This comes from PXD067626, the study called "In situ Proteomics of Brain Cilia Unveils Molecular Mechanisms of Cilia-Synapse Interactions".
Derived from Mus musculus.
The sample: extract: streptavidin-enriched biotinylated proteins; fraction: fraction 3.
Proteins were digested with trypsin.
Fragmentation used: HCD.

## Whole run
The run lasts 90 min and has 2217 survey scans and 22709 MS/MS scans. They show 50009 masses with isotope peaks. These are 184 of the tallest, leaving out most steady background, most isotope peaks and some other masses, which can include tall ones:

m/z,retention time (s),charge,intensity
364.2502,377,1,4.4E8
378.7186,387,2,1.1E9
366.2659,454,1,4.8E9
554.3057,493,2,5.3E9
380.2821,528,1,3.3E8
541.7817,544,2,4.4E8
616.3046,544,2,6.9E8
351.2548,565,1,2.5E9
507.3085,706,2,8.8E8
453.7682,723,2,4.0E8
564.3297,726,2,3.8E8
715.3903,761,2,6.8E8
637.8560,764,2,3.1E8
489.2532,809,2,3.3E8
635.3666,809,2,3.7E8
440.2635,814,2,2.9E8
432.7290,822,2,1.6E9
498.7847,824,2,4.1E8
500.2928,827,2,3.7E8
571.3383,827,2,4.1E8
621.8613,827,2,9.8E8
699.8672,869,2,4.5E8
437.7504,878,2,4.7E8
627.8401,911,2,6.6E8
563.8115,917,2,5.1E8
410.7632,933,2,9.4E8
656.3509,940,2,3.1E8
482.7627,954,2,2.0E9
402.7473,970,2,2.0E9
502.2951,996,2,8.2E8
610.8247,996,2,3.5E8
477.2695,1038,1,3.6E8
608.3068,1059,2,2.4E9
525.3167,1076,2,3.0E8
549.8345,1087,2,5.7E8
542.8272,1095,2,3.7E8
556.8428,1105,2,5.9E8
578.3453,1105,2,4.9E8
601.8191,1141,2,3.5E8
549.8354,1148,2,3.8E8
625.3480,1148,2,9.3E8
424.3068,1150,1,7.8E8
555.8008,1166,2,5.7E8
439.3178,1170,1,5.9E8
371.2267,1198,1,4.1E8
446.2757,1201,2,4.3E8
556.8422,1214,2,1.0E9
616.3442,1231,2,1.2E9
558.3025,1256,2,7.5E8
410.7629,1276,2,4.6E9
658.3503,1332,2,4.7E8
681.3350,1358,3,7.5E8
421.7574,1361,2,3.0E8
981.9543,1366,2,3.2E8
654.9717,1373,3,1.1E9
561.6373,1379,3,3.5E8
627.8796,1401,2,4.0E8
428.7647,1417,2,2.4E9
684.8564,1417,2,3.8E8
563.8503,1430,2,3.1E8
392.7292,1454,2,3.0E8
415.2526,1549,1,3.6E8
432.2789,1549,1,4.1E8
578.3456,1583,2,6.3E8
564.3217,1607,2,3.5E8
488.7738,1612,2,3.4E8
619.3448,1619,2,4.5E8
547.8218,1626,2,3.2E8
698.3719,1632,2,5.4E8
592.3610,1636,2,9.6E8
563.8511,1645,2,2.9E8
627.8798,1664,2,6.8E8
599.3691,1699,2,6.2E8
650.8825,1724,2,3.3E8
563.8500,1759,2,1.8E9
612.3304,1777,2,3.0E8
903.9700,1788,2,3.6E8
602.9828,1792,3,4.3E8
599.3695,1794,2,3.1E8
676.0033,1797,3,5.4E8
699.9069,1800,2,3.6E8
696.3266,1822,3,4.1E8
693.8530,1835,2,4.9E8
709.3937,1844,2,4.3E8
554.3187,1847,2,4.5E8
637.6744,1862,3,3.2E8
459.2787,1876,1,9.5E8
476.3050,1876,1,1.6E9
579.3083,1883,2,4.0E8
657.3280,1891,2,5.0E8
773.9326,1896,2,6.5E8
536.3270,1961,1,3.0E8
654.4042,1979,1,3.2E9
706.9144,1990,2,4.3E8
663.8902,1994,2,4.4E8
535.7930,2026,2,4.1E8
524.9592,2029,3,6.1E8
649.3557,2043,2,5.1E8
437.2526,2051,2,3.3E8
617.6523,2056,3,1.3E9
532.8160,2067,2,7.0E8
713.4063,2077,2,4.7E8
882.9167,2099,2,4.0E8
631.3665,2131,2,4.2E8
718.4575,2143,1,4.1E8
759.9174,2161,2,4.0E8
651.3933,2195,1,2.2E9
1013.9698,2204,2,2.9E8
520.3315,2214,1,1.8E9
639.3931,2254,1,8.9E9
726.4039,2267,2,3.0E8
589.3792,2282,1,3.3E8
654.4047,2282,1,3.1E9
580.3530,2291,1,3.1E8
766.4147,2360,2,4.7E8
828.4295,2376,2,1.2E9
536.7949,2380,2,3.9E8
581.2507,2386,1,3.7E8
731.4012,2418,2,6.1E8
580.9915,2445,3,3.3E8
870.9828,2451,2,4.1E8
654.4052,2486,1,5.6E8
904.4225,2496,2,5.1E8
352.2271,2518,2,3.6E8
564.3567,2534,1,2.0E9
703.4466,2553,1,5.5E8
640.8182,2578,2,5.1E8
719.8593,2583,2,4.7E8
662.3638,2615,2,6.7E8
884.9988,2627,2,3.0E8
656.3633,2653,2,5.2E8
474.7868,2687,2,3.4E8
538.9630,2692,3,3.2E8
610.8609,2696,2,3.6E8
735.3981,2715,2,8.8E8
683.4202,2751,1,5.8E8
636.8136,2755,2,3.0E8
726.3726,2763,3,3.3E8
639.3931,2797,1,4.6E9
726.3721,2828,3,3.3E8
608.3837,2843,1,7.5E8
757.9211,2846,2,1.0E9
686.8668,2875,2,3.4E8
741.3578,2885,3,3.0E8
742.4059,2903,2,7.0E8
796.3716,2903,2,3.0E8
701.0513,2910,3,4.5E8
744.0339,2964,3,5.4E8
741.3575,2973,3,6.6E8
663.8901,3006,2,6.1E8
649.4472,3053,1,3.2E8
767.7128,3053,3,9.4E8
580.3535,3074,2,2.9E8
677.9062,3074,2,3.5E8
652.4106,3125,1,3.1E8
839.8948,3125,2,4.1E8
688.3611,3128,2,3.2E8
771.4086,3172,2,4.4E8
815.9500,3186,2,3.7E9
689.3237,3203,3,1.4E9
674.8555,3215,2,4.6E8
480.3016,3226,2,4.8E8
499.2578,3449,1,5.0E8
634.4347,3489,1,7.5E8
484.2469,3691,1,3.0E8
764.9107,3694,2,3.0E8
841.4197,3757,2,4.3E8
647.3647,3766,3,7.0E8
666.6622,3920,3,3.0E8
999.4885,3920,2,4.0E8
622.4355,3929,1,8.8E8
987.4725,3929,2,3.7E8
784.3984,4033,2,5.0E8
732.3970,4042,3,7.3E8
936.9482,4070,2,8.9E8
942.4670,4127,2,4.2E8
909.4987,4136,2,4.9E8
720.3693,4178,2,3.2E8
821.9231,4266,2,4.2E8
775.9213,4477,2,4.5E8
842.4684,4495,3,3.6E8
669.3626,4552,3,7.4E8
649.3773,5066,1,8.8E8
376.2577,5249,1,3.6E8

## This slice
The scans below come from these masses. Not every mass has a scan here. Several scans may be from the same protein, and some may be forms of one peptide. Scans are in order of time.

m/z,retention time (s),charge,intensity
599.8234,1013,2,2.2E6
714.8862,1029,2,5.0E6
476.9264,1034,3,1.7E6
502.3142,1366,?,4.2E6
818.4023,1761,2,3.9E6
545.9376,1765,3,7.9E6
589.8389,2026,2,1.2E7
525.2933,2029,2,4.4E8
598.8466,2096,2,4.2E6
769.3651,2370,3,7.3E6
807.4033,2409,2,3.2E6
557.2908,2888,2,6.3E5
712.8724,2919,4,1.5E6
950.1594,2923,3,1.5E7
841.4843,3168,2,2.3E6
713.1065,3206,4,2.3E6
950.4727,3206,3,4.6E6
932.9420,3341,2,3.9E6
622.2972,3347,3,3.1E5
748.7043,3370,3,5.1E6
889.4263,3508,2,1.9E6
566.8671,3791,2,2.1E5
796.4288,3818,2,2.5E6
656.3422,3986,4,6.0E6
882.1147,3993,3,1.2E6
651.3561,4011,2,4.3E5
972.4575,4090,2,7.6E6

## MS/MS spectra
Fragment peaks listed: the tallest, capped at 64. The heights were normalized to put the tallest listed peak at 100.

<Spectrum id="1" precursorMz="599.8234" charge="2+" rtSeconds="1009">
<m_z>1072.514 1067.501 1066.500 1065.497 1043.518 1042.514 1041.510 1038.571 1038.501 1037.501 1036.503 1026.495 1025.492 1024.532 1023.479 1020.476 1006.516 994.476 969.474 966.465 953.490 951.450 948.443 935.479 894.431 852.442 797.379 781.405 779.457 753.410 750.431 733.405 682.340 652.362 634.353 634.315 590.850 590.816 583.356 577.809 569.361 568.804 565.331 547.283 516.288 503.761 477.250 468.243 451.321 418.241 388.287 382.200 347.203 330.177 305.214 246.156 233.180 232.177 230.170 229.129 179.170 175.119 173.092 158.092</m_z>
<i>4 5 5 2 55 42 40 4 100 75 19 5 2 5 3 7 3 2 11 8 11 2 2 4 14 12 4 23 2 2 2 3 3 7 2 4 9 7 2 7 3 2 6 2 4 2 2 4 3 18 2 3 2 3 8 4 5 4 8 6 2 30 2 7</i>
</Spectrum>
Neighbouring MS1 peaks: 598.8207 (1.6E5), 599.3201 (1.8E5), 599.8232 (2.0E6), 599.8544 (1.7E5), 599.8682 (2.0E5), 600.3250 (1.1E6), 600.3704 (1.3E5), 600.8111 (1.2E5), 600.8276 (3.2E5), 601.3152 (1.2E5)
Candidate: (+304.21)-PYSEATAR
Match confidence: firm
Labelled peaks: y1 at 175.119, b4 at 781.405, y4 at 418.241, b5 at 852.442, b6 at 953.490, intact tag at 305.214, precursor-H2O(2+) at 590.816, b3 at 652.362, y1-NH3 at 158.092, b2 at 565.331, y2-NH3 at 229.129, b7 at 1024.532, b6-H2O at 935.479, y7 at 797.379, y6 at 634.315, y2 at 246.156, b7-H2O at 1006.516, y3-NH3 at 330.177, a4 at 753.410, y5 at 547.283, y3 at 347.203, b3-H2O at 634.353

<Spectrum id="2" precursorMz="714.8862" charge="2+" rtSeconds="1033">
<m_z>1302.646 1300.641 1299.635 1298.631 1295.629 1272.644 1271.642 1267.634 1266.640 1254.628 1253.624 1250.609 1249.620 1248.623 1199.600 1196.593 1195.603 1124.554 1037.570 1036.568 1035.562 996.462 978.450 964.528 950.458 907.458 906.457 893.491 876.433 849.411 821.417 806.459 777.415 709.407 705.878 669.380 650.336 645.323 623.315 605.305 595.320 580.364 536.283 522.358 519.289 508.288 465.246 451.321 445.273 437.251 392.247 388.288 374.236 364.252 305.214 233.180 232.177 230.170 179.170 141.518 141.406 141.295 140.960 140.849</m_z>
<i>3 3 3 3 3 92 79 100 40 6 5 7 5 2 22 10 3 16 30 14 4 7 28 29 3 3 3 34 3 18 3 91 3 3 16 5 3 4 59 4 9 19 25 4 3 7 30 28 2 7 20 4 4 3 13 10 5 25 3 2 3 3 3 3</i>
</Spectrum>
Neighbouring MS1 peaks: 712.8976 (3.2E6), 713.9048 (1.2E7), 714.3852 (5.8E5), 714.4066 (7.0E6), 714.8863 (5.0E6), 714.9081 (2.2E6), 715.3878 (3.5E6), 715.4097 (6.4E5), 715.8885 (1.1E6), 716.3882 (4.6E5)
Candidate: (+304.21)-C(+57.02)ASPEEK(+304.21)
Match confidence: firm
Labelled peaks: y4 at 806.459, b3 at 623.315, y5 at 893.491, b1 at 465.246, y6 at 964.528, y1 at 451.321, b6 at 978.450, b2 at 536.283, y2 at 580.364, b5 at 849.411, precursor-H2O(2+) at 705.878, intact tag at 305.214, a3 at 595.320, a1 at 437.251, a2 at 508.288, b3-H2O at 605.305, a6 at 950.458, y3 at 709.407, a5 at 821.417

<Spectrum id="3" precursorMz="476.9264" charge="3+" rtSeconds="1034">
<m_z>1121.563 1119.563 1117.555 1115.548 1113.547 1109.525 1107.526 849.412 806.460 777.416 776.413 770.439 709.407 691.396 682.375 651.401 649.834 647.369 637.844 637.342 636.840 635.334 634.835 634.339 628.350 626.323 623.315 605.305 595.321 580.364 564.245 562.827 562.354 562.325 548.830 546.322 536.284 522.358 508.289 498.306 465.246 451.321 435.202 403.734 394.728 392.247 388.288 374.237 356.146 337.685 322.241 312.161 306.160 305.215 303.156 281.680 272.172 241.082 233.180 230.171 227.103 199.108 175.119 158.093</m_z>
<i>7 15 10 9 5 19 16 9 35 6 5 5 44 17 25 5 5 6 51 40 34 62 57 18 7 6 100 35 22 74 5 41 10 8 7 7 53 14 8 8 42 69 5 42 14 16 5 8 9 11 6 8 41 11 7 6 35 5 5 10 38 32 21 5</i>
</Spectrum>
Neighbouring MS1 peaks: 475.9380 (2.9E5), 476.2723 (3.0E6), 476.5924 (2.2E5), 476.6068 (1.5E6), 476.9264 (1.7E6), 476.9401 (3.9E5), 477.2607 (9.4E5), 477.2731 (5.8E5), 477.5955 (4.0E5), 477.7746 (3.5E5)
Same neutral mass as scan 2, at another charge and at about the same time. The peaks in common include scan 2's b1, b2, b3, b5, y1, y2, y3 and y4.
Candidate: (+304.21)-C(+57.02)ASPEEK(+304.21)
Match confidence: firm
Labelled peaks: b3 at 623.315, y2 at 580.364, y1 at 451.321, b2 at 536.284, y3 at 709.407, b1 at 465.246, y4(2+) at 403.734, internal PE at 227.103, y4 at 806.460, b3-H2O at 605.305, internal PE-CO at 199.108, a3 at 595.321, y3-H2O at 691.396, y4-H2O(2+) at 394.728, intact tag at 305.215, y2-H2O at 562.354, b5 at 849.412, internal PEE at 356.146, a2 at 508.289, y2-H2O(2+) at 281.680

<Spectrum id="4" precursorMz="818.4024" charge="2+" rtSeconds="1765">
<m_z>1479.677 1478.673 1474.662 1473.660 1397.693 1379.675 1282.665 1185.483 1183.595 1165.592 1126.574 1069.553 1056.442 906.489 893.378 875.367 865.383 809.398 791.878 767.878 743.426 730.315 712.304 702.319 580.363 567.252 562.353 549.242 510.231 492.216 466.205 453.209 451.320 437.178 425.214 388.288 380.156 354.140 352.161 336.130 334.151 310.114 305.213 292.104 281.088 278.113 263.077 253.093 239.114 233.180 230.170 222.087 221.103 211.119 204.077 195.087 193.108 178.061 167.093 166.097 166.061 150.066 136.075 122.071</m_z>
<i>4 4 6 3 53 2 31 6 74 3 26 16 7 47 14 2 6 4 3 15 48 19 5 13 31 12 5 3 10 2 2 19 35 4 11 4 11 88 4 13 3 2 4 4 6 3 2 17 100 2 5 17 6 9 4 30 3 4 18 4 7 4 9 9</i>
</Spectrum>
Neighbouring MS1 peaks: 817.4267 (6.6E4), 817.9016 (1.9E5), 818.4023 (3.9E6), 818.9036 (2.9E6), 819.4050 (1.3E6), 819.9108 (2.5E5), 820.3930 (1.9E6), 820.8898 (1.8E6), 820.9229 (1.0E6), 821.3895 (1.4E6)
Candidate: THDVGGYYYEK(+304.21)
Match confidence: firm
Labelled peaks: b2 at 239.114, b3 at 354.140, y7 at 1183.595, y9 at 1397.693, y3 at 743.426, y4 at 906.489, y1 at 451.320, y8 at 1282.665, y2 at 580.363, y6 at 1126.574, b7 at 730.315, b4 at 453.209, internal HD at 253.093, y5 at 1069.553, y10(2+) at 767.878, b8 at 893.378, b3-H2O at 336.130, a7 at 702.319, b6 at 567.252, a4 at 425.214, b5 at 510.231, imm(Y) at 136.075, a2 at 211.119, b9 at 1056.442, b10 at 1185.483, b2-H2O at 221.103, a8 at 865.383, y2-H2O at 562.353, b7-H2O at 712.304, internal HDV at 352.161, intact tag at 305.213, precursor-H2O(2+) at 809.398, b6-H2O at 549.242, y7-H2O at 1165.592, internal GGY at 278.113, b8-H2O at 875.367, y9-H2O at 1379.675, b5-H2O at 492.216

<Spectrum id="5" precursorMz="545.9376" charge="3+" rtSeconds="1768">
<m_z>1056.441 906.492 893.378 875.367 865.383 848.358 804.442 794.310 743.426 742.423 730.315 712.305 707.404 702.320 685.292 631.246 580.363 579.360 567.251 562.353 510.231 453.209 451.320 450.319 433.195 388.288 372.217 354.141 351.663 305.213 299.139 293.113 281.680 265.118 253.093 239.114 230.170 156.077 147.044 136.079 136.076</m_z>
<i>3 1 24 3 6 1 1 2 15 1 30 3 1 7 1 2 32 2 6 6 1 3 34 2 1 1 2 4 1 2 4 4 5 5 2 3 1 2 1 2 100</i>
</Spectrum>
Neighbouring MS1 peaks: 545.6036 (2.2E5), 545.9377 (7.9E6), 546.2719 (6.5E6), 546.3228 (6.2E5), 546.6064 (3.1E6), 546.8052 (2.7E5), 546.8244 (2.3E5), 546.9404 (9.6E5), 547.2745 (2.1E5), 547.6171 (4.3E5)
The same neutral mass as scan 4, in a different charge state and at about the same time. The peaks in common include that scan's b6, b7, b8, b9, y1, y2, y3 and y4.
Candidate: THDVGGYYYEK(+304.21)
Match confidence: firm
Labelled peaks: imm(Y) at 136.076, y1 at 451.320, y2 at 580.363, b7 at 730.315, b8 at 893.378, y3 at 743.426, a7 at 702.320, y2-H2O at 562.353, a8 at 865.383, b6 at 567.251, y2-H2O(2+) at 281.680, internal YE-CO at 265.118, b3 at 354.141, internal YE at 293.113, b2 at 239.114, b8-H2O at 875.367, b9 at 1056.441, b7-H2O at 712.305, b4 at 453.209, intact tag at 305.213, internal HD at 253.093, y3(2+) at 372.217, b5 at 510.231, y4 at 906.492

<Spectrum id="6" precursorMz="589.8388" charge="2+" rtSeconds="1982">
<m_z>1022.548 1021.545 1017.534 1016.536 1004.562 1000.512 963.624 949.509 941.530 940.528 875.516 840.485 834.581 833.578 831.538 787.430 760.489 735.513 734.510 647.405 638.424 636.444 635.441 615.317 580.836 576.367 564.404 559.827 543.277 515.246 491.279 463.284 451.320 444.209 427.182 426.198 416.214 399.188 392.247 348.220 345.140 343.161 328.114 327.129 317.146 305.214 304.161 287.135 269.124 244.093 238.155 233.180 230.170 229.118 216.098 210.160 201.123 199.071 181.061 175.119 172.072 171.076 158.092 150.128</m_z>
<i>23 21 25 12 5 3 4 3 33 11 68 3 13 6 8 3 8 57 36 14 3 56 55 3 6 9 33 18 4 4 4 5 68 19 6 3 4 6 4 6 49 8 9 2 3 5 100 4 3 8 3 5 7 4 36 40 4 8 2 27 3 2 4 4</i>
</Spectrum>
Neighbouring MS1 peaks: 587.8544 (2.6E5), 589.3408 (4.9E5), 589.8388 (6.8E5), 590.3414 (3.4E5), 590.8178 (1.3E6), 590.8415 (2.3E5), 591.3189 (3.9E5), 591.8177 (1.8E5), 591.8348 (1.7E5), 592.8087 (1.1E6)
Candidate: (+304.21)-SALALDER
Match confidence: firm
Labelled peaks: y2 at 304.161, b6 at 875.516, y1 at 175.119, b4 at 647.405, b3 at 576.367, b5 at 760.489, precursor-H2O(2+) at 580.836, b2 at 463.284, b7 at 1004.562, intact tag at 305.214, y2-NH3 at 287.135, y4-NH3 at 515.246, b1 at 392.247, y1-NH3 at 158.092, y7 at 787.430

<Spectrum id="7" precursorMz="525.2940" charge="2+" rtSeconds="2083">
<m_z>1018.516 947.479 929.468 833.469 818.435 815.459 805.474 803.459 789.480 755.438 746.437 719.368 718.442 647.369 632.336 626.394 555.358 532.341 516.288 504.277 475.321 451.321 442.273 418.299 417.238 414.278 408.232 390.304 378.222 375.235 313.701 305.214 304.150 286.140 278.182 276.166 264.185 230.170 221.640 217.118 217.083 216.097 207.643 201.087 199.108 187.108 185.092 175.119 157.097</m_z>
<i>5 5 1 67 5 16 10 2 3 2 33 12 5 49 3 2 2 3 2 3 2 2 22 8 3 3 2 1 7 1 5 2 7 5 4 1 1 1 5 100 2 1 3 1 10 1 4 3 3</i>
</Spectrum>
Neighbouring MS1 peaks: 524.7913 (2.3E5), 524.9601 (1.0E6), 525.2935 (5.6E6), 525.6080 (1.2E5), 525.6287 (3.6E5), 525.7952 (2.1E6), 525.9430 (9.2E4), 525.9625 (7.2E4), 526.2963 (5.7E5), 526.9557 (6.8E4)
Candidate: (+304.21)-LGGDVSPT
Match confidence: firm
Labelled peaks: y2 at 217.118, b6 at 833.469, b4 at 647.369, b5 at 746.437, b6-H2O at 815.459, a6 at 805.474, y2-H2O at 199.108, b1 at 418.299, y3 at 304.150, y3-H2O at 286.140, a5 at 718.442, internal SP at 185.092, internal SP-CO at 157.097, b3 at 532.341, b2 at 475.321, intact tag at 305.214, precursor-H2O(2+) at 516.288, a1 at 390.304, internal VS at 187.108

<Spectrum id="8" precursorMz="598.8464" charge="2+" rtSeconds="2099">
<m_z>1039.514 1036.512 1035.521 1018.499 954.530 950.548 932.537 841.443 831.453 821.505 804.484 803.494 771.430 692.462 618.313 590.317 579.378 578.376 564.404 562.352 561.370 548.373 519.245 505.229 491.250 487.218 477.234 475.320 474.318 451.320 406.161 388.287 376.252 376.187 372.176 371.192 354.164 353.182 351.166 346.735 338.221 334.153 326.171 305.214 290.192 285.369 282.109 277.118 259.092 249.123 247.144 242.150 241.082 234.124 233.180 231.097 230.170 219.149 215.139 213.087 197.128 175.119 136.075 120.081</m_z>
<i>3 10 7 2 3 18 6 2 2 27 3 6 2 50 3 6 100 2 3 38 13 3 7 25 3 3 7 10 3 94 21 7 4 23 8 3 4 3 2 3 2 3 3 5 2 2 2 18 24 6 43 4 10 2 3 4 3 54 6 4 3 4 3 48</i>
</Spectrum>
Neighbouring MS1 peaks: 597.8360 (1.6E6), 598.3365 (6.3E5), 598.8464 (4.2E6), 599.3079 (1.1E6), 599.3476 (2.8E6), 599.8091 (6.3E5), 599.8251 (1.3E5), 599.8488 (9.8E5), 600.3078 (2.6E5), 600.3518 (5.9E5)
Candidate: VFEEIQK(+304.21)
Match confidence: firm
Labelled peaks: y2 at 579.378, y1 at 451.320, a2 at 219.149, y3 at 692.462, imm(F) at 120.081, b2 at 247.144, y2-NH3 at 562.352, y4 at 821.505, b4 at 505.229, internal EE at 259.092, b3 at 376.187, internal FEE at 406.161, y5 at 950.548, internal FE at 277.118, y2-H2O at 561.370, internal EE-H2O at 241.082, internal EEI at 372.176, a4 at 477.234, internal FEEI at 519.245, a5 at 590.317, y5-H2O at 932.537, y4-H2O at 803.494, internal FE-CO at 249.123, intact tag at 305.214, internal IQ at 242.150, internal EE-CO at 231.097, internal EEI-H2O at 354.164, b4-H2O at 487.218, y4-NH3 at 804.484, internal EIQ at 371.192, b5 at 618.313, internal EIQ-H2O at 353.182

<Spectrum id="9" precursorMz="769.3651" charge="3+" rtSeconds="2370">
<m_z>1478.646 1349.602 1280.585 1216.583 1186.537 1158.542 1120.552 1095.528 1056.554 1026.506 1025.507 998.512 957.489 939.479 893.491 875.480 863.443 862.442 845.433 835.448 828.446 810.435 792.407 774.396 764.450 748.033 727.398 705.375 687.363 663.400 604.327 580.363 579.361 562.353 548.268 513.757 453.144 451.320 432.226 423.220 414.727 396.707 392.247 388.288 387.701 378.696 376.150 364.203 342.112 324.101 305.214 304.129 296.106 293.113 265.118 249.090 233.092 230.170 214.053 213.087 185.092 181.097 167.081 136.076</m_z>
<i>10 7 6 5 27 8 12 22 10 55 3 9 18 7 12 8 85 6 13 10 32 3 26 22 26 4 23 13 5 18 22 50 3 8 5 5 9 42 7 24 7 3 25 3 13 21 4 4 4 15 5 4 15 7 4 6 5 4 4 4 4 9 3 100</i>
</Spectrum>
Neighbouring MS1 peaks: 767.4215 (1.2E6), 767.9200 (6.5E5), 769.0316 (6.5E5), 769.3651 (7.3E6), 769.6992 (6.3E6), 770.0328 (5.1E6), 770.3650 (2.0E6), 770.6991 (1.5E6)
Candidate: (+304.21)-SPDTSAYC(+57.02)YETM(+15.99)EK(+304.21)
Match confidence: firm
Labelled peaks: imm(Y) at 136.076, b6 at 863.443, b7 at 1026.506, y2 at 580.363, y1 at 451.320, y4 at 828.446, b8 at 1186.537, b5 at 792.407, y4-CH4SO at 764.450, b1 at 392.247, y3 at 727.398, b3 at 604.327, b5-H2O at 774.396, y5 at 957.489, y3-CH4SO at 663.400, internal YC(+57.02) at 324.101, internal YC(+57.02)-CO at 296.106, b6-H2O at 845.433, b4 at 705.375, y6 at 1120.552, y5-CH4SO at 893.491, y6-CH4SO at 1056.554, a6 at 835.448, b10 at 1478.646, a7 at 998.512, internal C(+57.02)YE at 453.144, y2-H2O at 562.353, a8 at 1158.542, y5-H2O at 939.479, b9 at 1349.602, internal YE at 293.113, y4(2+) at 414.727, y7 at 1280.585, internal TM(+15.99) at 249.090, y7-CH4SO at 1216.583, b4-H2O at 687.363, intact tag at 305.214, internal PD at 213.087, y3(2+) at 364.203, internal YE-CO at 265.118, precursor-CH4SO(3+) at 748.033, internal PD-CO at 185.092, y4-H2O at 810.435

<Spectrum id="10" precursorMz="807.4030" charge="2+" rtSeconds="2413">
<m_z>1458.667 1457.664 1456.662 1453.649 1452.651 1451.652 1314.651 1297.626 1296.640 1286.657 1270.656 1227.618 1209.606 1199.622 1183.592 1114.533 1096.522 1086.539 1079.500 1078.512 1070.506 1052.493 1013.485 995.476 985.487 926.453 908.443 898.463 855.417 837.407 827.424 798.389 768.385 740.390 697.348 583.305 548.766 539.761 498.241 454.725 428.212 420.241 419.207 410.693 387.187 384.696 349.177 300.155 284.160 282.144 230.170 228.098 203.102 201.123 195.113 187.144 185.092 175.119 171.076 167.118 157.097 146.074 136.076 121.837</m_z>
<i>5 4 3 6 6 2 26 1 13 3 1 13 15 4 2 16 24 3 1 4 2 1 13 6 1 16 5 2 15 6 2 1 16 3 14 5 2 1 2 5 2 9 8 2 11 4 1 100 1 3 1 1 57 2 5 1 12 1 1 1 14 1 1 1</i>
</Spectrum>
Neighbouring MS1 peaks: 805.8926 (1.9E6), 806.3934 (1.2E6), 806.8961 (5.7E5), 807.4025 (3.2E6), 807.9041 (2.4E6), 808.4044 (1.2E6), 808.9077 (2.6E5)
Candidate: (+304.21)-DYNASASTISPPS
Match confidence: firm
Labelled peaks: y3 at 300.155, y2 at 203.102, b10 at 1314.651, b8-H2O at 1096.522, b8 at 1114.533, b6 at 926.453, b4 at 768.385, b5 at 855.417, b9-H2O at 1209.606, b3 at 697.348, b10-H2O at 1296.640, b7 at 1013.485, b9 at 1227.618, y2-H2O at 185.092, y4 at 387.187, b1 at 420.241, b5-H2O at 837.407, b7-H2O at 995.476, b6-H2O at 908.443, b2 at 583.305, internal PP at 195.113, a9 at 1199.622, a10 at 1286.657, a4 at 740.390, a8 at 1086.539, y3-H2O at 282.144, a6 at 898.463, internal IS at 201.123, a5 at 827.424, imm(Y) at 136.076, b10-NH3 at 1297.626, internal PP-CO at 167.118, a7 at 985.487

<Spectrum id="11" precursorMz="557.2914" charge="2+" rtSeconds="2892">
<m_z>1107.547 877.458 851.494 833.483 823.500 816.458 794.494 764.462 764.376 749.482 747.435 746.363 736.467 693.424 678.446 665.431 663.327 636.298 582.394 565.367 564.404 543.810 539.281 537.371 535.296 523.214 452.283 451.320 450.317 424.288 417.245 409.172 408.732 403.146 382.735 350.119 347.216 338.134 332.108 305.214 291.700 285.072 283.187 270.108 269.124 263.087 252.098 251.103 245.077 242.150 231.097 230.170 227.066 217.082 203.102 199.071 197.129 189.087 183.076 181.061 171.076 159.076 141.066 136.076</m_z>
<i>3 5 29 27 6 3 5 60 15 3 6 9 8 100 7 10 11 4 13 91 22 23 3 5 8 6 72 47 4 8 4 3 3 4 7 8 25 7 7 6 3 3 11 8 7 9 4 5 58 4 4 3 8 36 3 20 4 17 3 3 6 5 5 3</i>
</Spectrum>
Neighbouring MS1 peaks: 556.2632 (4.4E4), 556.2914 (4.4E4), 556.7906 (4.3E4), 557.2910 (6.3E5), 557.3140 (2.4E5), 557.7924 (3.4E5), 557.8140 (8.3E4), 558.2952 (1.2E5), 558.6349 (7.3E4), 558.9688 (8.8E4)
Candidate: (+304.21)-FLQASED
Match confidence: firm
Labelled peaks: b3 at 693.424, b2 at 565.367, b1 at 452.283, b4 at 764.462, y2-H2O at 245.077, internal SE at 217.082, b5 at 851.494, b5-H2O at 833.483, internal SE-H2O at 199.071, internal SE-CO at 189.087, a3 at 665.431, y2 at 263.087, y3 at 350.119, a1 at 424.288, a4 at 736.467, y3-H2O at 332.108, intact tag at 305.214, b4-NH3 at 747.435, a5 at 823.500, internal AS-H2O at 141.066, a2 at 537.371, internal AS at 159.076, internal LQ at 242.150, y4-H2O at 403.146

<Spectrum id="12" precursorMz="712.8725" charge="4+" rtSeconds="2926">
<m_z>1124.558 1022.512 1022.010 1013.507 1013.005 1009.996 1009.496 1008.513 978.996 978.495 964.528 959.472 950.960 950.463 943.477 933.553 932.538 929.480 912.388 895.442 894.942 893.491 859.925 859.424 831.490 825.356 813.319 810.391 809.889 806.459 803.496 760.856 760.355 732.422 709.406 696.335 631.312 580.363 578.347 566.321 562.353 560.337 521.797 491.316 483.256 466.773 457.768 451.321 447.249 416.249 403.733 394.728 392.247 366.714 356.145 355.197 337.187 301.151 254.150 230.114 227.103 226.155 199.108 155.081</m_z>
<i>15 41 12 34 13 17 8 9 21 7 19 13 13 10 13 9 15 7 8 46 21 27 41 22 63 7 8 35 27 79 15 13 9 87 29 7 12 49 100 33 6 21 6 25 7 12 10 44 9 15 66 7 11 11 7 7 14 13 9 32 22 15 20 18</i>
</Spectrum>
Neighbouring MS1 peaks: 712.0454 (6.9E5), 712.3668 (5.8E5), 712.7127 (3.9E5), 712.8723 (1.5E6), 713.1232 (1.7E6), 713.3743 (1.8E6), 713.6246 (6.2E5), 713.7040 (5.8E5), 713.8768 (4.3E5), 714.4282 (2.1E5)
Compared with scan 2, this peptide measures about 1419.70 Da heavier. The peaks in common include that scan's y1, y2, y3, y4, y5 and y6.
Candidate: (+304.21)-SVSPGVTQAVVEEHC(+57.02)ASPEEK(+304.21)
Match confidence: firm
Labelled peaks: b3 at 578.347, b5 at 732.422, y4 at 806.459, y4(2+) at 403.733, b6 at 831.490, y2 at 580.363, y13(2+) 13C at 895.442, y1 at 451.321, y12(2+) 13C at 859.925, y11(2+) 13C at 810.391, b17-NH3(2+) at 1013.507, internal TQ at 230.114, y3 at 709.406, y5 at 893.491, y11(2+) at 809.889, b2 at 491.316, y12(2+) at 859.424, internal PE at 227.103, b3-H2O at 560.337, y13(2+) at 894.942, internal PE-CO at 199.108, y6 at 964.528, internal PG at 155.081, y15(2+) 13C at 1009.996, b7 at 932.538, y7 at 1124.558, a6 at 803.496, y14-NH3(2+) 13C at 950.960, b17-H2O(2+) at 1013.005, internal TQA at 301.151, y10(2+) 13C at 760.856, y8(2+) at 631.312, b17(2+) at 1022.010, b1 at 392.247, y14-NH3(2+) at 950.463, internal PGV at 254.150, y5(2+) at 447.249, y10(2+) at 760.355, y15(2+) at 1009.496, internal PEE at 356.145, internal PGVTQ at 483.256, internal PGVT at 355.197, y4-H2O(2+) at 394.728, b16(2+) at 978.495, y2-H2O at 562.353

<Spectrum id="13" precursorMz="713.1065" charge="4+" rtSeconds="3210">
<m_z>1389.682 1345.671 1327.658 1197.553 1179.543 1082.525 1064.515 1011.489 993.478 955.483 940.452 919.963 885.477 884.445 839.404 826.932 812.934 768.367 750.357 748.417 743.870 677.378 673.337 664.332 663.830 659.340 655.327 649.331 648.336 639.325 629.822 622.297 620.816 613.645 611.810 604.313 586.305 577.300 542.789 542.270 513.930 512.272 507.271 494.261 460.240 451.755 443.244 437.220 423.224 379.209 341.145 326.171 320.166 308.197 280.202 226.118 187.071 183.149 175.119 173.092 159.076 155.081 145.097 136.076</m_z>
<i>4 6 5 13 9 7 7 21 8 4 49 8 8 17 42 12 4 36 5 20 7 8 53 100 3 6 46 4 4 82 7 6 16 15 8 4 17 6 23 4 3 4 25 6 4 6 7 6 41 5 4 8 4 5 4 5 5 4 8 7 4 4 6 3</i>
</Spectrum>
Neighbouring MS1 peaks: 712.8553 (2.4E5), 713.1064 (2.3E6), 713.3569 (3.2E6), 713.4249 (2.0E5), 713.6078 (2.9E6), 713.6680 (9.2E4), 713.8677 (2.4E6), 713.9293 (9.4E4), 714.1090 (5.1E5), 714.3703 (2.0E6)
Candidate: (+304.21)-ETAAAHQASSSPPIDAATAEPYGFR
Match confidence: firm
Labelled peaks: b11-H2O(2+) at 664.332, y5 at 639.325, b11(2+) at 673.337, y8 at 940.452, y7 at 839.404, internal PPID at 423.224, y6 at 768.367, b7(2+) at 507.271, b8(2+) at 542.789, y9 at 1011.489, b5 at 748.417, b15(2+) at 884.445, b9(2+) at 586.305, b10-H2O(2+) at 620.816, y11 at 1197.553, b14(2+) at 826.932, y11-H2O at 1179.543, b16(2+) at 919.963, b6 at 885.477, y9-H2O at 993.478, y1 at 175.119, internal PID at 326.171, b4 at 677.378, b10(2+) at 629.822, y10 at 1082.525, b6(2+) at 443.244, y10-H2O at 1064.515, internal TA at 173.092, y14-H2O(2+) at 743.870, b9-H2O(2+) at 577.300, y5-NH3 at 622.297, b11 at 1345.671, internal PPIDA at 494.261, internal TA-CO at 145.097, y3 at 379.209, y6-H2O at 750.357, b11-H2O at 1327.658, internal PPI at 308.197, internal DA at 187.071, y5(2+) at 320.166, y13-H2O at 1389.682, internal TA-H2O at 155.081, internal AS at 159.076, b17(2+) at 955.483, y4 at 542.270, imm(Y) at 136.076

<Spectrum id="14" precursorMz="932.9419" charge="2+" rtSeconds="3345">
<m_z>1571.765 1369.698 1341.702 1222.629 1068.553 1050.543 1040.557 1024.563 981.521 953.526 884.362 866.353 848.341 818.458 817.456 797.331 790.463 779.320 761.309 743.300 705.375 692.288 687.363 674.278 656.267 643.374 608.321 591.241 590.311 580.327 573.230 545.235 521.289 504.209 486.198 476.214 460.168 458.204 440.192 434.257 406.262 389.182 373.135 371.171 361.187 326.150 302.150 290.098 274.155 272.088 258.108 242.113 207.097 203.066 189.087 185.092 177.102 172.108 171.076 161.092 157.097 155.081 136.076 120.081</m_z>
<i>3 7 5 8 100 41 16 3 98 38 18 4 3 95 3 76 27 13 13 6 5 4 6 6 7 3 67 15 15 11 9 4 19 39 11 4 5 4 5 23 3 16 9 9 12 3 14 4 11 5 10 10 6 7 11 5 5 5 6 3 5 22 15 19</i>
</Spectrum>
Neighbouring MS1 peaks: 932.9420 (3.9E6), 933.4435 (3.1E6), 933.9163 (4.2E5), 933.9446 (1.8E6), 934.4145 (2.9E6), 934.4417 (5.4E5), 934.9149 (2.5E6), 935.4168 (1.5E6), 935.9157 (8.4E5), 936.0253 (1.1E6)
Candidate: (+304.21)-ESSPLYSPGFSDSTS
Match confidence: firm
Labelled peaks: b7 at 1068.553, b6 at 981.521, b5 at 818.458, y8 at 797.331, b3 at 608.321, b7-H2O at 1050.543, internal PGFSD at 504.209, a6 at 953.526, a5 at 790.463, b1 at 434.257, internal PG at 155.081, b2 at 521.289, imm(F) at 120.081, y9 at 884.362, internal SPGF at 389.182, a7 at 1040.557, internal PGFSDS at 591.241, b3-H2O at 590.311, imm(Y) at 136.076, internal PGF at 302.150, y8-H2O at 779.320, a3 at 580.327, y2-H2O at 189.087, internal SPG at 242.113, b9 at 1222.629, b10 at 1369.698, internal SD at 203.066, b4-H2O at 687.363, y2 at 207.097, internal SP at 185.092, a10 at 1341.702, internal SDS-H2O at 272.088, b4 at 705.375, internal SP-CO at 157.097, internal SDS at 290.098, y9-H2O at 866.353, a1 at 406.262, b12 at 1571.765

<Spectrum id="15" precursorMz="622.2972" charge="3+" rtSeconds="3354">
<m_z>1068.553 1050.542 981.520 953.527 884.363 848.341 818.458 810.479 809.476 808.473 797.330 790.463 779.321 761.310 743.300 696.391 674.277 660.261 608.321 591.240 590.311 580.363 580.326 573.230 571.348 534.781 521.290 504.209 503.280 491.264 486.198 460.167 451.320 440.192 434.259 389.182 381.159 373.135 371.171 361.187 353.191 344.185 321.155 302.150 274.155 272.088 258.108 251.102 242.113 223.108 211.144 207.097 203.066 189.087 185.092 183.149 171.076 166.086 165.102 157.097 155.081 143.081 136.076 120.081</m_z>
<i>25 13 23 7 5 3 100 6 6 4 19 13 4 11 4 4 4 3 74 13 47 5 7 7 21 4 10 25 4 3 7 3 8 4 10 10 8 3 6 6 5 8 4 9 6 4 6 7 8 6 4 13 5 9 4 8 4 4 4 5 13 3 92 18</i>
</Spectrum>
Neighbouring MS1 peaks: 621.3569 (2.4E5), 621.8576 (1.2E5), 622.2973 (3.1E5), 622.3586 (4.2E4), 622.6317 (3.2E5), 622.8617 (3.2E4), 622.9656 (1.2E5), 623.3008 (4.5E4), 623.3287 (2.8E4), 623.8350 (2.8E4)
Same neutral mass as scan 14, at another charge and at about the same time. The peaks in common include that scan's b2, b3, b5, b6, b7, y2, y8 and y9.
Candidate: (+304.21)-ESSPLYSPGFSDSTS
Match confidence: firm
Labelled peaks: b5 at 818.458, imm(Y) at 136.076, b3 at 608.321, b3-H2O at 590.311, internal PGFSD at 504.209, b7 at 1068.553, b6 at 981.520, y8 at 797.330, imm(F) at 120.081, y2 at 207.097, a5 at 790.463, internal PGFSDS at 591.240, internal PG at 155.081, b7-H2O at 1050.542, b1 at 434.259, b2 at 521.290, internal SPGF at 389.182, internal PGF at 302.150, y2-H2O at 189.087, internal SPG at 242.113, internal PL-CO at 183.149, internal YS at 251.102, a3 at 580.326, a6 at 953.527, internal YS-CO at 223.108, internal SD at 203.066, internal SP-CO at 157.097, y9 at 884.363, internal PL at 211.144, y8-H2O at 779.321, b2-H2O at 503.280, internal SP at 185.092

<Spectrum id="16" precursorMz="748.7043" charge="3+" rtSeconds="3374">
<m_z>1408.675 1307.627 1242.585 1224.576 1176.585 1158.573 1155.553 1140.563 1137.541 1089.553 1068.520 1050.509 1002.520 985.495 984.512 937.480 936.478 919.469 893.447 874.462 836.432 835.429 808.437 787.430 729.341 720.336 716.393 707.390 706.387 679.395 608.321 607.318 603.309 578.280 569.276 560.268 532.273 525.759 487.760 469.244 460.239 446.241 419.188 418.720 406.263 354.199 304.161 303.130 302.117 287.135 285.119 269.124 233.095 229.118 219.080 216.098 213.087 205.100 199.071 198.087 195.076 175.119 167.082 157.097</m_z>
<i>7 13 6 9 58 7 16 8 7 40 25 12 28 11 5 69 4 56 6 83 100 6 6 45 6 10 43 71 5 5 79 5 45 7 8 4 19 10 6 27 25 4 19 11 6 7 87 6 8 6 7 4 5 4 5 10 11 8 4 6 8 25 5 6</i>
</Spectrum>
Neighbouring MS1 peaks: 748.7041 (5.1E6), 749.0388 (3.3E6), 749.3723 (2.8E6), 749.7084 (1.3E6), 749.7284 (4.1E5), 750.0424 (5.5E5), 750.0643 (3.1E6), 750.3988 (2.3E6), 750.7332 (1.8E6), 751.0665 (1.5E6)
Relative to scan 6, the neutral mass is about 1065.43 Da heavier. Recurring here: scan 6's y1, y2 and y7.
Candidate: (+304.21)-TSDVETMSSQSALALDER
Match confidence: firm
Labelled peaks: b5 at 836.432, y2 at 304.161, y8 at 874.462, b3 at 608.321, b4 at 707.390, b6 at 937.480, y11 at 1176.585, b6-H2O at 919.469, y5 at 603.309, y7 at 787.430, y6 at 716.393, y10 at 1089.553, y9 at 1002.520, y1 at 175.119, b7 at 1068.520, y4 at 532.273, y3 at 419.188, b8 at 1155.553, y12 at 1307.627, b7-H2O at 1050.509, y9-NH3 at 985.495, internal SQ at 216.098, b9-H2O at 1224.576, internal TM-CO at 205.100, b8-H2O at 1137.541, internal SSQ-H2O at 285.119, y13 at 1408.675, y11-H2O at 1158.573, internal SQ-H2O at 198.087, a5 at 808.437, b1 at 406.263, internal SSQ at 303.130, y2-NH3 at 287.135, b9 at 1242.585, y9-H2O at 984.512, internal TM at 233.095, internal MS at 219.080, a4 at 679.395, internal VE at 229.118

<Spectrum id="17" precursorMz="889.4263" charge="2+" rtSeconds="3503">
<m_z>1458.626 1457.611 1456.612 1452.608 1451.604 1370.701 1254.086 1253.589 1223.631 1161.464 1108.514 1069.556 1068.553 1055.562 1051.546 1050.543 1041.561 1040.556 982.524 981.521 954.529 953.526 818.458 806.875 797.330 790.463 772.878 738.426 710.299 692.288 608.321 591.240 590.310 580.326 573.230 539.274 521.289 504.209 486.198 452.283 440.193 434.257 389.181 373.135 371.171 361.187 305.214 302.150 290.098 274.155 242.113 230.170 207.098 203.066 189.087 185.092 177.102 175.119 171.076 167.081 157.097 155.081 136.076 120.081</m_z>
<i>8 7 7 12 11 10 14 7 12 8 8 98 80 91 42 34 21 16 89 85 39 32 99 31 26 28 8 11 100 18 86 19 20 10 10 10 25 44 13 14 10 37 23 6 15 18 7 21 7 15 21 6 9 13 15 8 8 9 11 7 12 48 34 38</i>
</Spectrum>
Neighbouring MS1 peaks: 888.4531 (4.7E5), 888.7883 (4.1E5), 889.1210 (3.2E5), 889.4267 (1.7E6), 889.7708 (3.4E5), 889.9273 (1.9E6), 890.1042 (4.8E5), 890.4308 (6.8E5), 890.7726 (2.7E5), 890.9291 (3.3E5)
Compared with scan 14, this peptide measures about 87.03 Da lighter. The peaks in common include scan 14's b1, b2, b3, b5, b6 and b7. Moved by the same mass: that scan's y8 to 710.299 (y7 here), y9 to 797.330 (y8 here).
Candidate: (+304.21)-ESSPLYSPGFSDST
Match confidence: firm
Labelled peaks: y7 at 710.299, b5 at 818.458, b7 13C at 1069.556, b6 13C at 982.524, b3 at 608.321, b6 at 981.521, b7 at 1068.553, internal PG at 155.081, internal PGFSD at 504.209, b7-H2O 13C at 1051.546, a6 13C at 954.529, imm(F) at 120.081, b1 at 434.257, imm(Y) at 136.076, b7-H2O at 1050.543, a6 at 953.526, a5 at 790.463, y8 at 797.330, b2 at 521.289, internal SPGF at 389.181, internal SPG at 242.113, internal PGF at 302.150, a7 13C at 1041.561, b3-H2O at 590.310, internal PGFSDS at 591.240, y7-H2O at 692.288, a7 at 1040.556, y2-H2O at 189.087, internal SD at 203.066, internal SP-CO at 157.097, a3 at 580.326, y2 at 207.098, internal SP at 185.092, internal SP-H2O at 167.081, internal SDS at 290.098, intact tag at 305.214

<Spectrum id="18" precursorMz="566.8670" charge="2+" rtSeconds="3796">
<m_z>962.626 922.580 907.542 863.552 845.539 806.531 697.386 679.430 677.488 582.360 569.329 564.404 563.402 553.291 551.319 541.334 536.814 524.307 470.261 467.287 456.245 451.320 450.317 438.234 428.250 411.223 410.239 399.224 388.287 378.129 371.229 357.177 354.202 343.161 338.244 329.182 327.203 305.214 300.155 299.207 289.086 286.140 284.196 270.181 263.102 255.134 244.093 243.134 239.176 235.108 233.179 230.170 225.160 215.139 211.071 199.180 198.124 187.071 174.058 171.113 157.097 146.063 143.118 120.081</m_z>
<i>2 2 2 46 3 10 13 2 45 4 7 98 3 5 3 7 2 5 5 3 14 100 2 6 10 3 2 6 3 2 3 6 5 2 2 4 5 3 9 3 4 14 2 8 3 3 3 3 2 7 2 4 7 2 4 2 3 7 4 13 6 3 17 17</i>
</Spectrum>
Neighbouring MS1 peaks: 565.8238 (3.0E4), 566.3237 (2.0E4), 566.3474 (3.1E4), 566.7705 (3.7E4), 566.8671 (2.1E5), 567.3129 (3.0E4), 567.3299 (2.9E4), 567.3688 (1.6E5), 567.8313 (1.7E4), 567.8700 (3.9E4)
Candidate: GLVGEIIK(+304.21)
Match confidence: firm
Labelled peaks: y1 at 451.320, y2 at 564.404, y5 at 863.552, y3 at 677.488, a2 at 143.118, internal VGE at 286.140, b5 at 456.245, b2 at 171.113, y4 at 806.531, a5 at 428.250, internal GEI at 300.155, b3 at 270.181, a6 at 541.334, b6 at 569.329, internal GE at 187.071, internal VG at 157.097, internal LVGE at 399.224, b5-H2O at 438.234, b4 at 327.203, y5-H2O at 845.539, intact tag at 305.214, internal EI at 243.134, a4 at 299.207, b6-H2O at 551.319, y6 at 962.626, internal EI-CO at 215.139

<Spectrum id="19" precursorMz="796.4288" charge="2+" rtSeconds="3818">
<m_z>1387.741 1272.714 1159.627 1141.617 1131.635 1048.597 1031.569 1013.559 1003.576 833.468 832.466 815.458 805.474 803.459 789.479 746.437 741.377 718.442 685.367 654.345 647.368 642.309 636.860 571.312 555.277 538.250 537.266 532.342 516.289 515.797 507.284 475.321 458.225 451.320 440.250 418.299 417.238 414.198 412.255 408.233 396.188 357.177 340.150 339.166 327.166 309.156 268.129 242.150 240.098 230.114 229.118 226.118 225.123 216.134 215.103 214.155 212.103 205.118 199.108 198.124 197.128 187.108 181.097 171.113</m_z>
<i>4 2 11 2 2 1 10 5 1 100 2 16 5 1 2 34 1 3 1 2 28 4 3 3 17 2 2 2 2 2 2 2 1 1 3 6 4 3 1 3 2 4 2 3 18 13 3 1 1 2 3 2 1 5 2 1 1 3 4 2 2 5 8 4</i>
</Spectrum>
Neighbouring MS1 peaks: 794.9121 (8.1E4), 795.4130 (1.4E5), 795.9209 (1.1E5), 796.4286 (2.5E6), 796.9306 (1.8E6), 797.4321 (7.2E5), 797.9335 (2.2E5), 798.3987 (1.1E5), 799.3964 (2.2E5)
Relative to scan 7, the neutral mass is about 542.27 Da heavier. Recurring here: that scan's b1, b2, b3, b4, b5 and b6.
Candidate: (+304.21)-LGGDVSPTQIDVS
Match confidence: firm
Labelled peaks: b6 at 833.468, b5 at 746.437, b4 at 647.368, internal PTQ at 327.166, internal PTQID at 555.277, b6-H2O at 815.458, internal PTQ-H2O at 309.156, b9 at 1159.627, b8 at 1031.569, internal PT-H2O at 181.097, b1 at 418.299, b8-H2O at 1013.559, y2-H2O at 187.108, a6 at 805.474, b11 at 1387.741, internal PT at 199.108, internal PT-CO at 171.113, internal QID at 357.177, a5 at 718.442, internal SPTQ at 414.198, internal ID at 229.118, y2 at 205.118, internal PTQI at 440.250, internal TQ at 230.114, internal DV at 215.103, b9-H2O at 1141.617, a9 at 1131.635, internal PTQIDV at 654.345, b10 at 1272.714, b3 at 532.342, b2 at 475.321, a8 at 1003.576, internal TQID at 458.225, internal QI-CO at 214.155, internal QI at 242.150, y7-H2O at 741.377, internal TQ-H2O at 212.103

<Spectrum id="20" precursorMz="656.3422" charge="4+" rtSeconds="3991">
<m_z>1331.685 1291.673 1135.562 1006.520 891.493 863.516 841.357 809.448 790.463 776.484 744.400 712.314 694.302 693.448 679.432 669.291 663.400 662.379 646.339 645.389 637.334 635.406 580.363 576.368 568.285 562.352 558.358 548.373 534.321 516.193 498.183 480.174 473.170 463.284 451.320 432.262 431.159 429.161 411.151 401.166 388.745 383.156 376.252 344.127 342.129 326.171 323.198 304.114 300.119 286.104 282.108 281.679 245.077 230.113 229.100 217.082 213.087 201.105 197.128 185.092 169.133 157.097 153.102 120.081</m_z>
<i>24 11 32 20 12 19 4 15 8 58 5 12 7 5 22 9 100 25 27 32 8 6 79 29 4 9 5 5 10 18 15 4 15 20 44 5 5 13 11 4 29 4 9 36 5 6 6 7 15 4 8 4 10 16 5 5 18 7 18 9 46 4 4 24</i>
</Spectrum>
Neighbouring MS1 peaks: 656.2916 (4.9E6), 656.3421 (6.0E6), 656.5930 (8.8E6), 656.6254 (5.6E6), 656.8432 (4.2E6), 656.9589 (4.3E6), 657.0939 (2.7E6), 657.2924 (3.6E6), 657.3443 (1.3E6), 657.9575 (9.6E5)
Candidate: (+304.21)-ASLSPMDEPVPDSESPVEK(+304.21)
Match confidence: firm
Labelled peaks: b4 at 663.400, y2 at 580.363, y4 at 776.484, internal PV-CO at 169.133, y1 at 451.320, internal PMD at 344.127, b8 at 1135.562, b4-H2O at 645.389, b3 at 576.368, y4(2+) at 388.745, y9(2+) at 646.339, b10 at 1331.685, y3 at 679.432, b2 at 463.284, b7 at 1006.520, y5 at 863.516, internal PDSES at 516.193, internal PV at 197.128, internal PD at 213.087, internal PDS at 300.119, internal PMDE at 473.170, internal PDSE at 429.161, b6 at 891.493, y9 at 1291.673, internal DE at 245.077, b1 at 376.252, internal PMDEPV at 669.291, y2-H2O at 562.352, internal SP at 185.092, y9-H2O(2+) at 637.334, internal PDS-H2O at 282.108, internal SES at 304.114, internal PM-CO at 201.105, a4 at 635.406, internal EPV at 326.171, internal SE at 217.082, y11(2+) at 744.400, internal DEP at 342.129, y5(2+) at 432.262, internal PM at 229.100, a3 at 548.373, internal SPMD at 431.159, b3-H2O at 558.358, y2-H2O(2+) at 281.679, internal SESP at 401.166, internal SP-CO at 157.097, internal SES-H2O at 286.104

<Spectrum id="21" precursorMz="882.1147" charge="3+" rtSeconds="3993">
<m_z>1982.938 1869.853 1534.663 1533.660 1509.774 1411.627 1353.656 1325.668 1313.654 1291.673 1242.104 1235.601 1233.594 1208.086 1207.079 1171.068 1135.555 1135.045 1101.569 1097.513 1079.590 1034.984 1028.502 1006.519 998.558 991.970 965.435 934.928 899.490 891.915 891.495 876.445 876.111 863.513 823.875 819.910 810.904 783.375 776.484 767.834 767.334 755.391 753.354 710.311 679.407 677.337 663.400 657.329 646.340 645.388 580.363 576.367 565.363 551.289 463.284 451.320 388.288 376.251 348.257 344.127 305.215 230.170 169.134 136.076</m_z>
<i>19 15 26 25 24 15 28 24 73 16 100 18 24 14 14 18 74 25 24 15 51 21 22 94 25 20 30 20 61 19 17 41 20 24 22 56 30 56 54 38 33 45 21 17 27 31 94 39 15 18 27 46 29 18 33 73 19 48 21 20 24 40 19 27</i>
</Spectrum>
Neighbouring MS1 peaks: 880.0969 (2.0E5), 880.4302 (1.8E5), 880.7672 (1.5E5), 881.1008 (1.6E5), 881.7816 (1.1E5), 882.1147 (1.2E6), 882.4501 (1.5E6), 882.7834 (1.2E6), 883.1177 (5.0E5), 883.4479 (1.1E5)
Relative to scan 20, the neutral mass is about 21.98 Da heavier. Shared peaks include that scan's b4, b6, b7, b8, y1, y2, y4 and y5. Moved by the same mass, divided by the ion's charge: that scan's y9 to 1313.654, y9(2+) to 657.329, y11(2+) to 755.391.
Candidate: (+304.21)-ASLSPMDEPVPDSESPVEK(+304.21) with a sodium ion in place of a proton (+21.982 Da); the site is not settled
Match confidence: good
Labelled peaks: b7 at 1006.519, b4 at 663.400, b8 at 1135.555, y9 at 1313.654, y1 at 451.320, y12(2+) at 819.910, y4 at 776.484, b1 at 376.251, b3 at 576.367, y11(2+) at 755.391, precursor-NH3(3+) at 876.445, y9(2+) at 657.329, b2 at 463.284, y12-H2O(2+) at 810.904, y2 at 580.363, y18(2+) at 1135.045, y5 at 863.513, y7 at 1101.569, intact tag at 305.215, y11 at 1509.774, y16(2+) at 1034.984, a1 at 348.257, internal PMD at 344.127, precursor-H2O(3+) at 876.111, y7(2+) at 551.289, b4-H2O at 645.388, b6 at 891.495

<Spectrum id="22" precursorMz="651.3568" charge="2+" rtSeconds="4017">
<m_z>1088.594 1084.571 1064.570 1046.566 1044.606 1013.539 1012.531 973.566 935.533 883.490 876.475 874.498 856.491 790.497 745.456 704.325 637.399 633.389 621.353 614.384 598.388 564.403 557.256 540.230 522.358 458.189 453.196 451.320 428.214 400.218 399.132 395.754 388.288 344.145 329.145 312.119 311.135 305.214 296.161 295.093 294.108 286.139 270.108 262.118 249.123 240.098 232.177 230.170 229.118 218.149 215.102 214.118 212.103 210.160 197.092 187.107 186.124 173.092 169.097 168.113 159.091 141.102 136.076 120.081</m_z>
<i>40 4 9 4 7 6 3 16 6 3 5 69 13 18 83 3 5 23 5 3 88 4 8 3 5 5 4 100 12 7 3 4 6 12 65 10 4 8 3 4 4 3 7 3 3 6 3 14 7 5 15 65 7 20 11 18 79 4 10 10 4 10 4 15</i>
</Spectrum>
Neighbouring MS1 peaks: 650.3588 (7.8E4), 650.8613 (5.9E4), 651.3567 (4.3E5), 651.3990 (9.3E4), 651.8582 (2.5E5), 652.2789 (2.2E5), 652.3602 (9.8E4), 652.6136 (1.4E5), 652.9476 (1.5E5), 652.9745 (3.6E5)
Candidate: NVDVEFFK(+304.21)
Match confidence: firm
Labelled peaks: y1 at 451.320, y2 at 598.388, y3 at 745.456, a2 at 186.124, y4 at 874.498, b3 at 329.145, b2 at 214.118, y6 at 1088.594, internal VD-CO at 187.107, y5 at 973.566, imm(F) at 120.081, internal VD at 215.102, y4-H2O at 856.491, b4 at 428.214, internal DVE at 344.145, b2-NH3 at 197.092, b3-NH3 at 312.119, b5 at 557.256, intact tag at 305.214, a4 at 400.218, internal VE at 229.118, b3-H2O at 311.135, b6 at 704.325, b5-NH3 at 540.230

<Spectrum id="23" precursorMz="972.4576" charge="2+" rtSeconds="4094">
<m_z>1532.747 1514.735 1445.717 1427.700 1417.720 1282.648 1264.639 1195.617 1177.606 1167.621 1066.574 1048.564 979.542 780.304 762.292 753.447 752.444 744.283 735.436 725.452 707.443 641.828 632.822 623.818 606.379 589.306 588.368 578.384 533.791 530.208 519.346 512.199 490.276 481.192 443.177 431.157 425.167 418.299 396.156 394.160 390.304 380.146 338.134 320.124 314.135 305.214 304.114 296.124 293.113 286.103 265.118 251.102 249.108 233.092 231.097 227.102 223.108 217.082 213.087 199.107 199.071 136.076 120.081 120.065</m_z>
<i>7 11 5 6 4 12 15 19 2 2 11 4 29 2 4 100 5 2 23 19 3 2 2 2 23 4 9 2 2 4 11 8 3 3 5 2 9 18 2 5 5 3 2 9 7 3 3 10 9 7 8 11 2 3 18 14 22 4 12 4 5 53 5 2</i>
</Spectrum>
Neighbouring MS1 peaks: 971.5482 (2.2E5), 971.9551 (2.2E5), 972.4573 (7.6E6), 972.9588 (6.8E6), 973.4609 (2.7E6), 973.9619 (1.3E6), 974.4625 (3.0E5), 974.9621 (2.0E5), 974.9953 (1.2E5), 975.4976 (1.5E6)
Candidate: (+304.21)-ITSFPESESYSYET
Match confidence: firm
Labelled peaks: b4 at 753.447, imm(Y) at 136.076, b6 at 979.542, b4-H2O at 735.436, b3 at 606.379, internal SY-CO at 223.108, b8 at 1195.617, a4 at 725.452, y2-H2O at 231.097, b1 at 418.299, b9-H2O at 1264.639, internal PE at 227.102, b9 at 1282.648, internal SY at 251.102, b2 at 519.346, b11-H2O at 1514.735, b7 at 1066.574, internal PES-H2O at 296.124, internal YE at 293.113, b3-H2O at 588.368, internal SYS-H2O at 320.124, internal YE-CO at 265.118, internal PES at 314.135, internal SES-H2O at 286.103, b11 at 1532.747, b10-H2O at 1427.700, b10 at 1445.717, internal PESE at 443.177, imm(F) at 120.081, y3-H2O at 394.160, internal ES-H2O at 199.071, a1 at 390.304, internal PE-CO at 199.107, internal ES at 217.082, a10 at 1417.720, b7-H2O at 1048.564, internal PESES at 530.208, internal SES at 304.114, intact tag at 305.214, internal SY-H2O at 233.092, internal ESY at 380.146, y4-H2O at 481.192, y1 at 120.065, y2 at 249.108, a8 at 1167.621, b8-H2O at 1177.606, internal SYS at 338.134, a3 at 578.384

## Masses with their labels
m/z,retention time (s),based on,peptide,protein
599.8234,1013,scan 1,(+304.21)-PYSEATAR,Afg3l2
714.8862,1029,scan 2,(+304.21)-C(+57.02)ASPEEK(+304.21),Map1b
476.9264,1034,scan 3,(+304.21)-C(+57.02)ASPEEK(+304.21),Map1b
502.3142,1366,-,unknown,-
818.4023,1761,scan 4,THDVGGYYYEK(+304.21),Map1b
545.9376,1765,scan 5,THDVGGYYYEK(+304.21),Map1b
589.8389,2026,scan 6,(+304.21)-SALALDER,Map1b
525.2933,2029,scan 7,(+304.21)-LGGDVSPT,Map1b
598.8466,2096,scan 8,VFEEIQK(+304.21),Nrdc
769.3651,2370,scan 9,(+304.21)-SPDTSAYC(+57.02)YETM(+15.99)EK(+304.21),Map1b
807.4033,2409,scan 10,(+304.21)-DYNASASTISPPS,Map1b
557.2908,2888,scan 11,(+304.21)-FLQASED,Nme1nme2
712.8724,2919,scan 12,(+304.21)-SVSPGVTQAVVEEHC(+57.02)ASPEEK(+304.21),Map1b
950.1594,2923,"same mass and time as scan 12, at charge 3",(+304.21)-SVSPGVTQAVVEEHC(+57.02)ASPEEK(+304.21),Map1b
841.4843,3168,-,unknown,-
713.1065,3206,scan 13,(+304.21)-ETAAAHQASSSPPIDAATAEPYGFR,Map1b
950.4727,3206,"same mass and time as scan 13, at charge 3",(+304.21)-ETAAAHQASSSPPIDAATAEPYGFR,Map1b
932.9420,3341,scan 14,(+304.21)-ESSPLYSPGFSDSTS,Map1b
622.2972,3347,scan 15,(+304.21)-ESSPLYSPGFSDSTS,Map1b
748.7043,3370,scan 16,(+304.21)-TSDVETMSSQSALALDER,Map1b
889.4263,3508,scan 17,(+304.21)-ESSPLYSPGFSDST,Map1b
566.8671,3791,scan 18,GLVGEIIK(+304.21),Nme1nme2 (or a close relative)
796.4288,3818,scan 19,(+304.21)-LGGDVSPTQIDVS,Map1b
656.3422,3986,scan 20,(+304.21)-ASLSPMDEPVPDSESPVEK(+304.21),Map1b
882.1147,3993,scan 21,"(+304.21)-ASLSPMDEPVPDSESPVEK(+304.21) plus a sodium ion in place of a proton (+21.982 Da), site not determined",Map1b
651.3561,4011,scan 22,NVDVEFFK(+304.21),Map1b
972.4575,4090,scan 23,(+304.21)-ITSFPESESYSYET,Map1b

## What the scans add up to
- Scans 2, 3, 4, 5, 6, 7, 9, 10, 12, 13, 14, 15, 16, 17, 19, 20, 21, 22 and 23: 15 peptides of Microtubule-associated protein 1B (Map1b, P14873). These scans cover residues 1195-1207, 1291-1311, 1370-1388, 1473-1490, 1492-1504, 1787-1801, 1805-1829, 1894-1904, 2010-2023, 2030-2043 and 2367-2374 of its 2464 residues.
- Scans 11 and 18: 2 peptides of Nucleoside diphosphate kinase (Nme1nme2, E9PZF0). These scans cover residues 19-26 and 40-46 of its 267 residues. 1 of the peptides could also come from a close relative.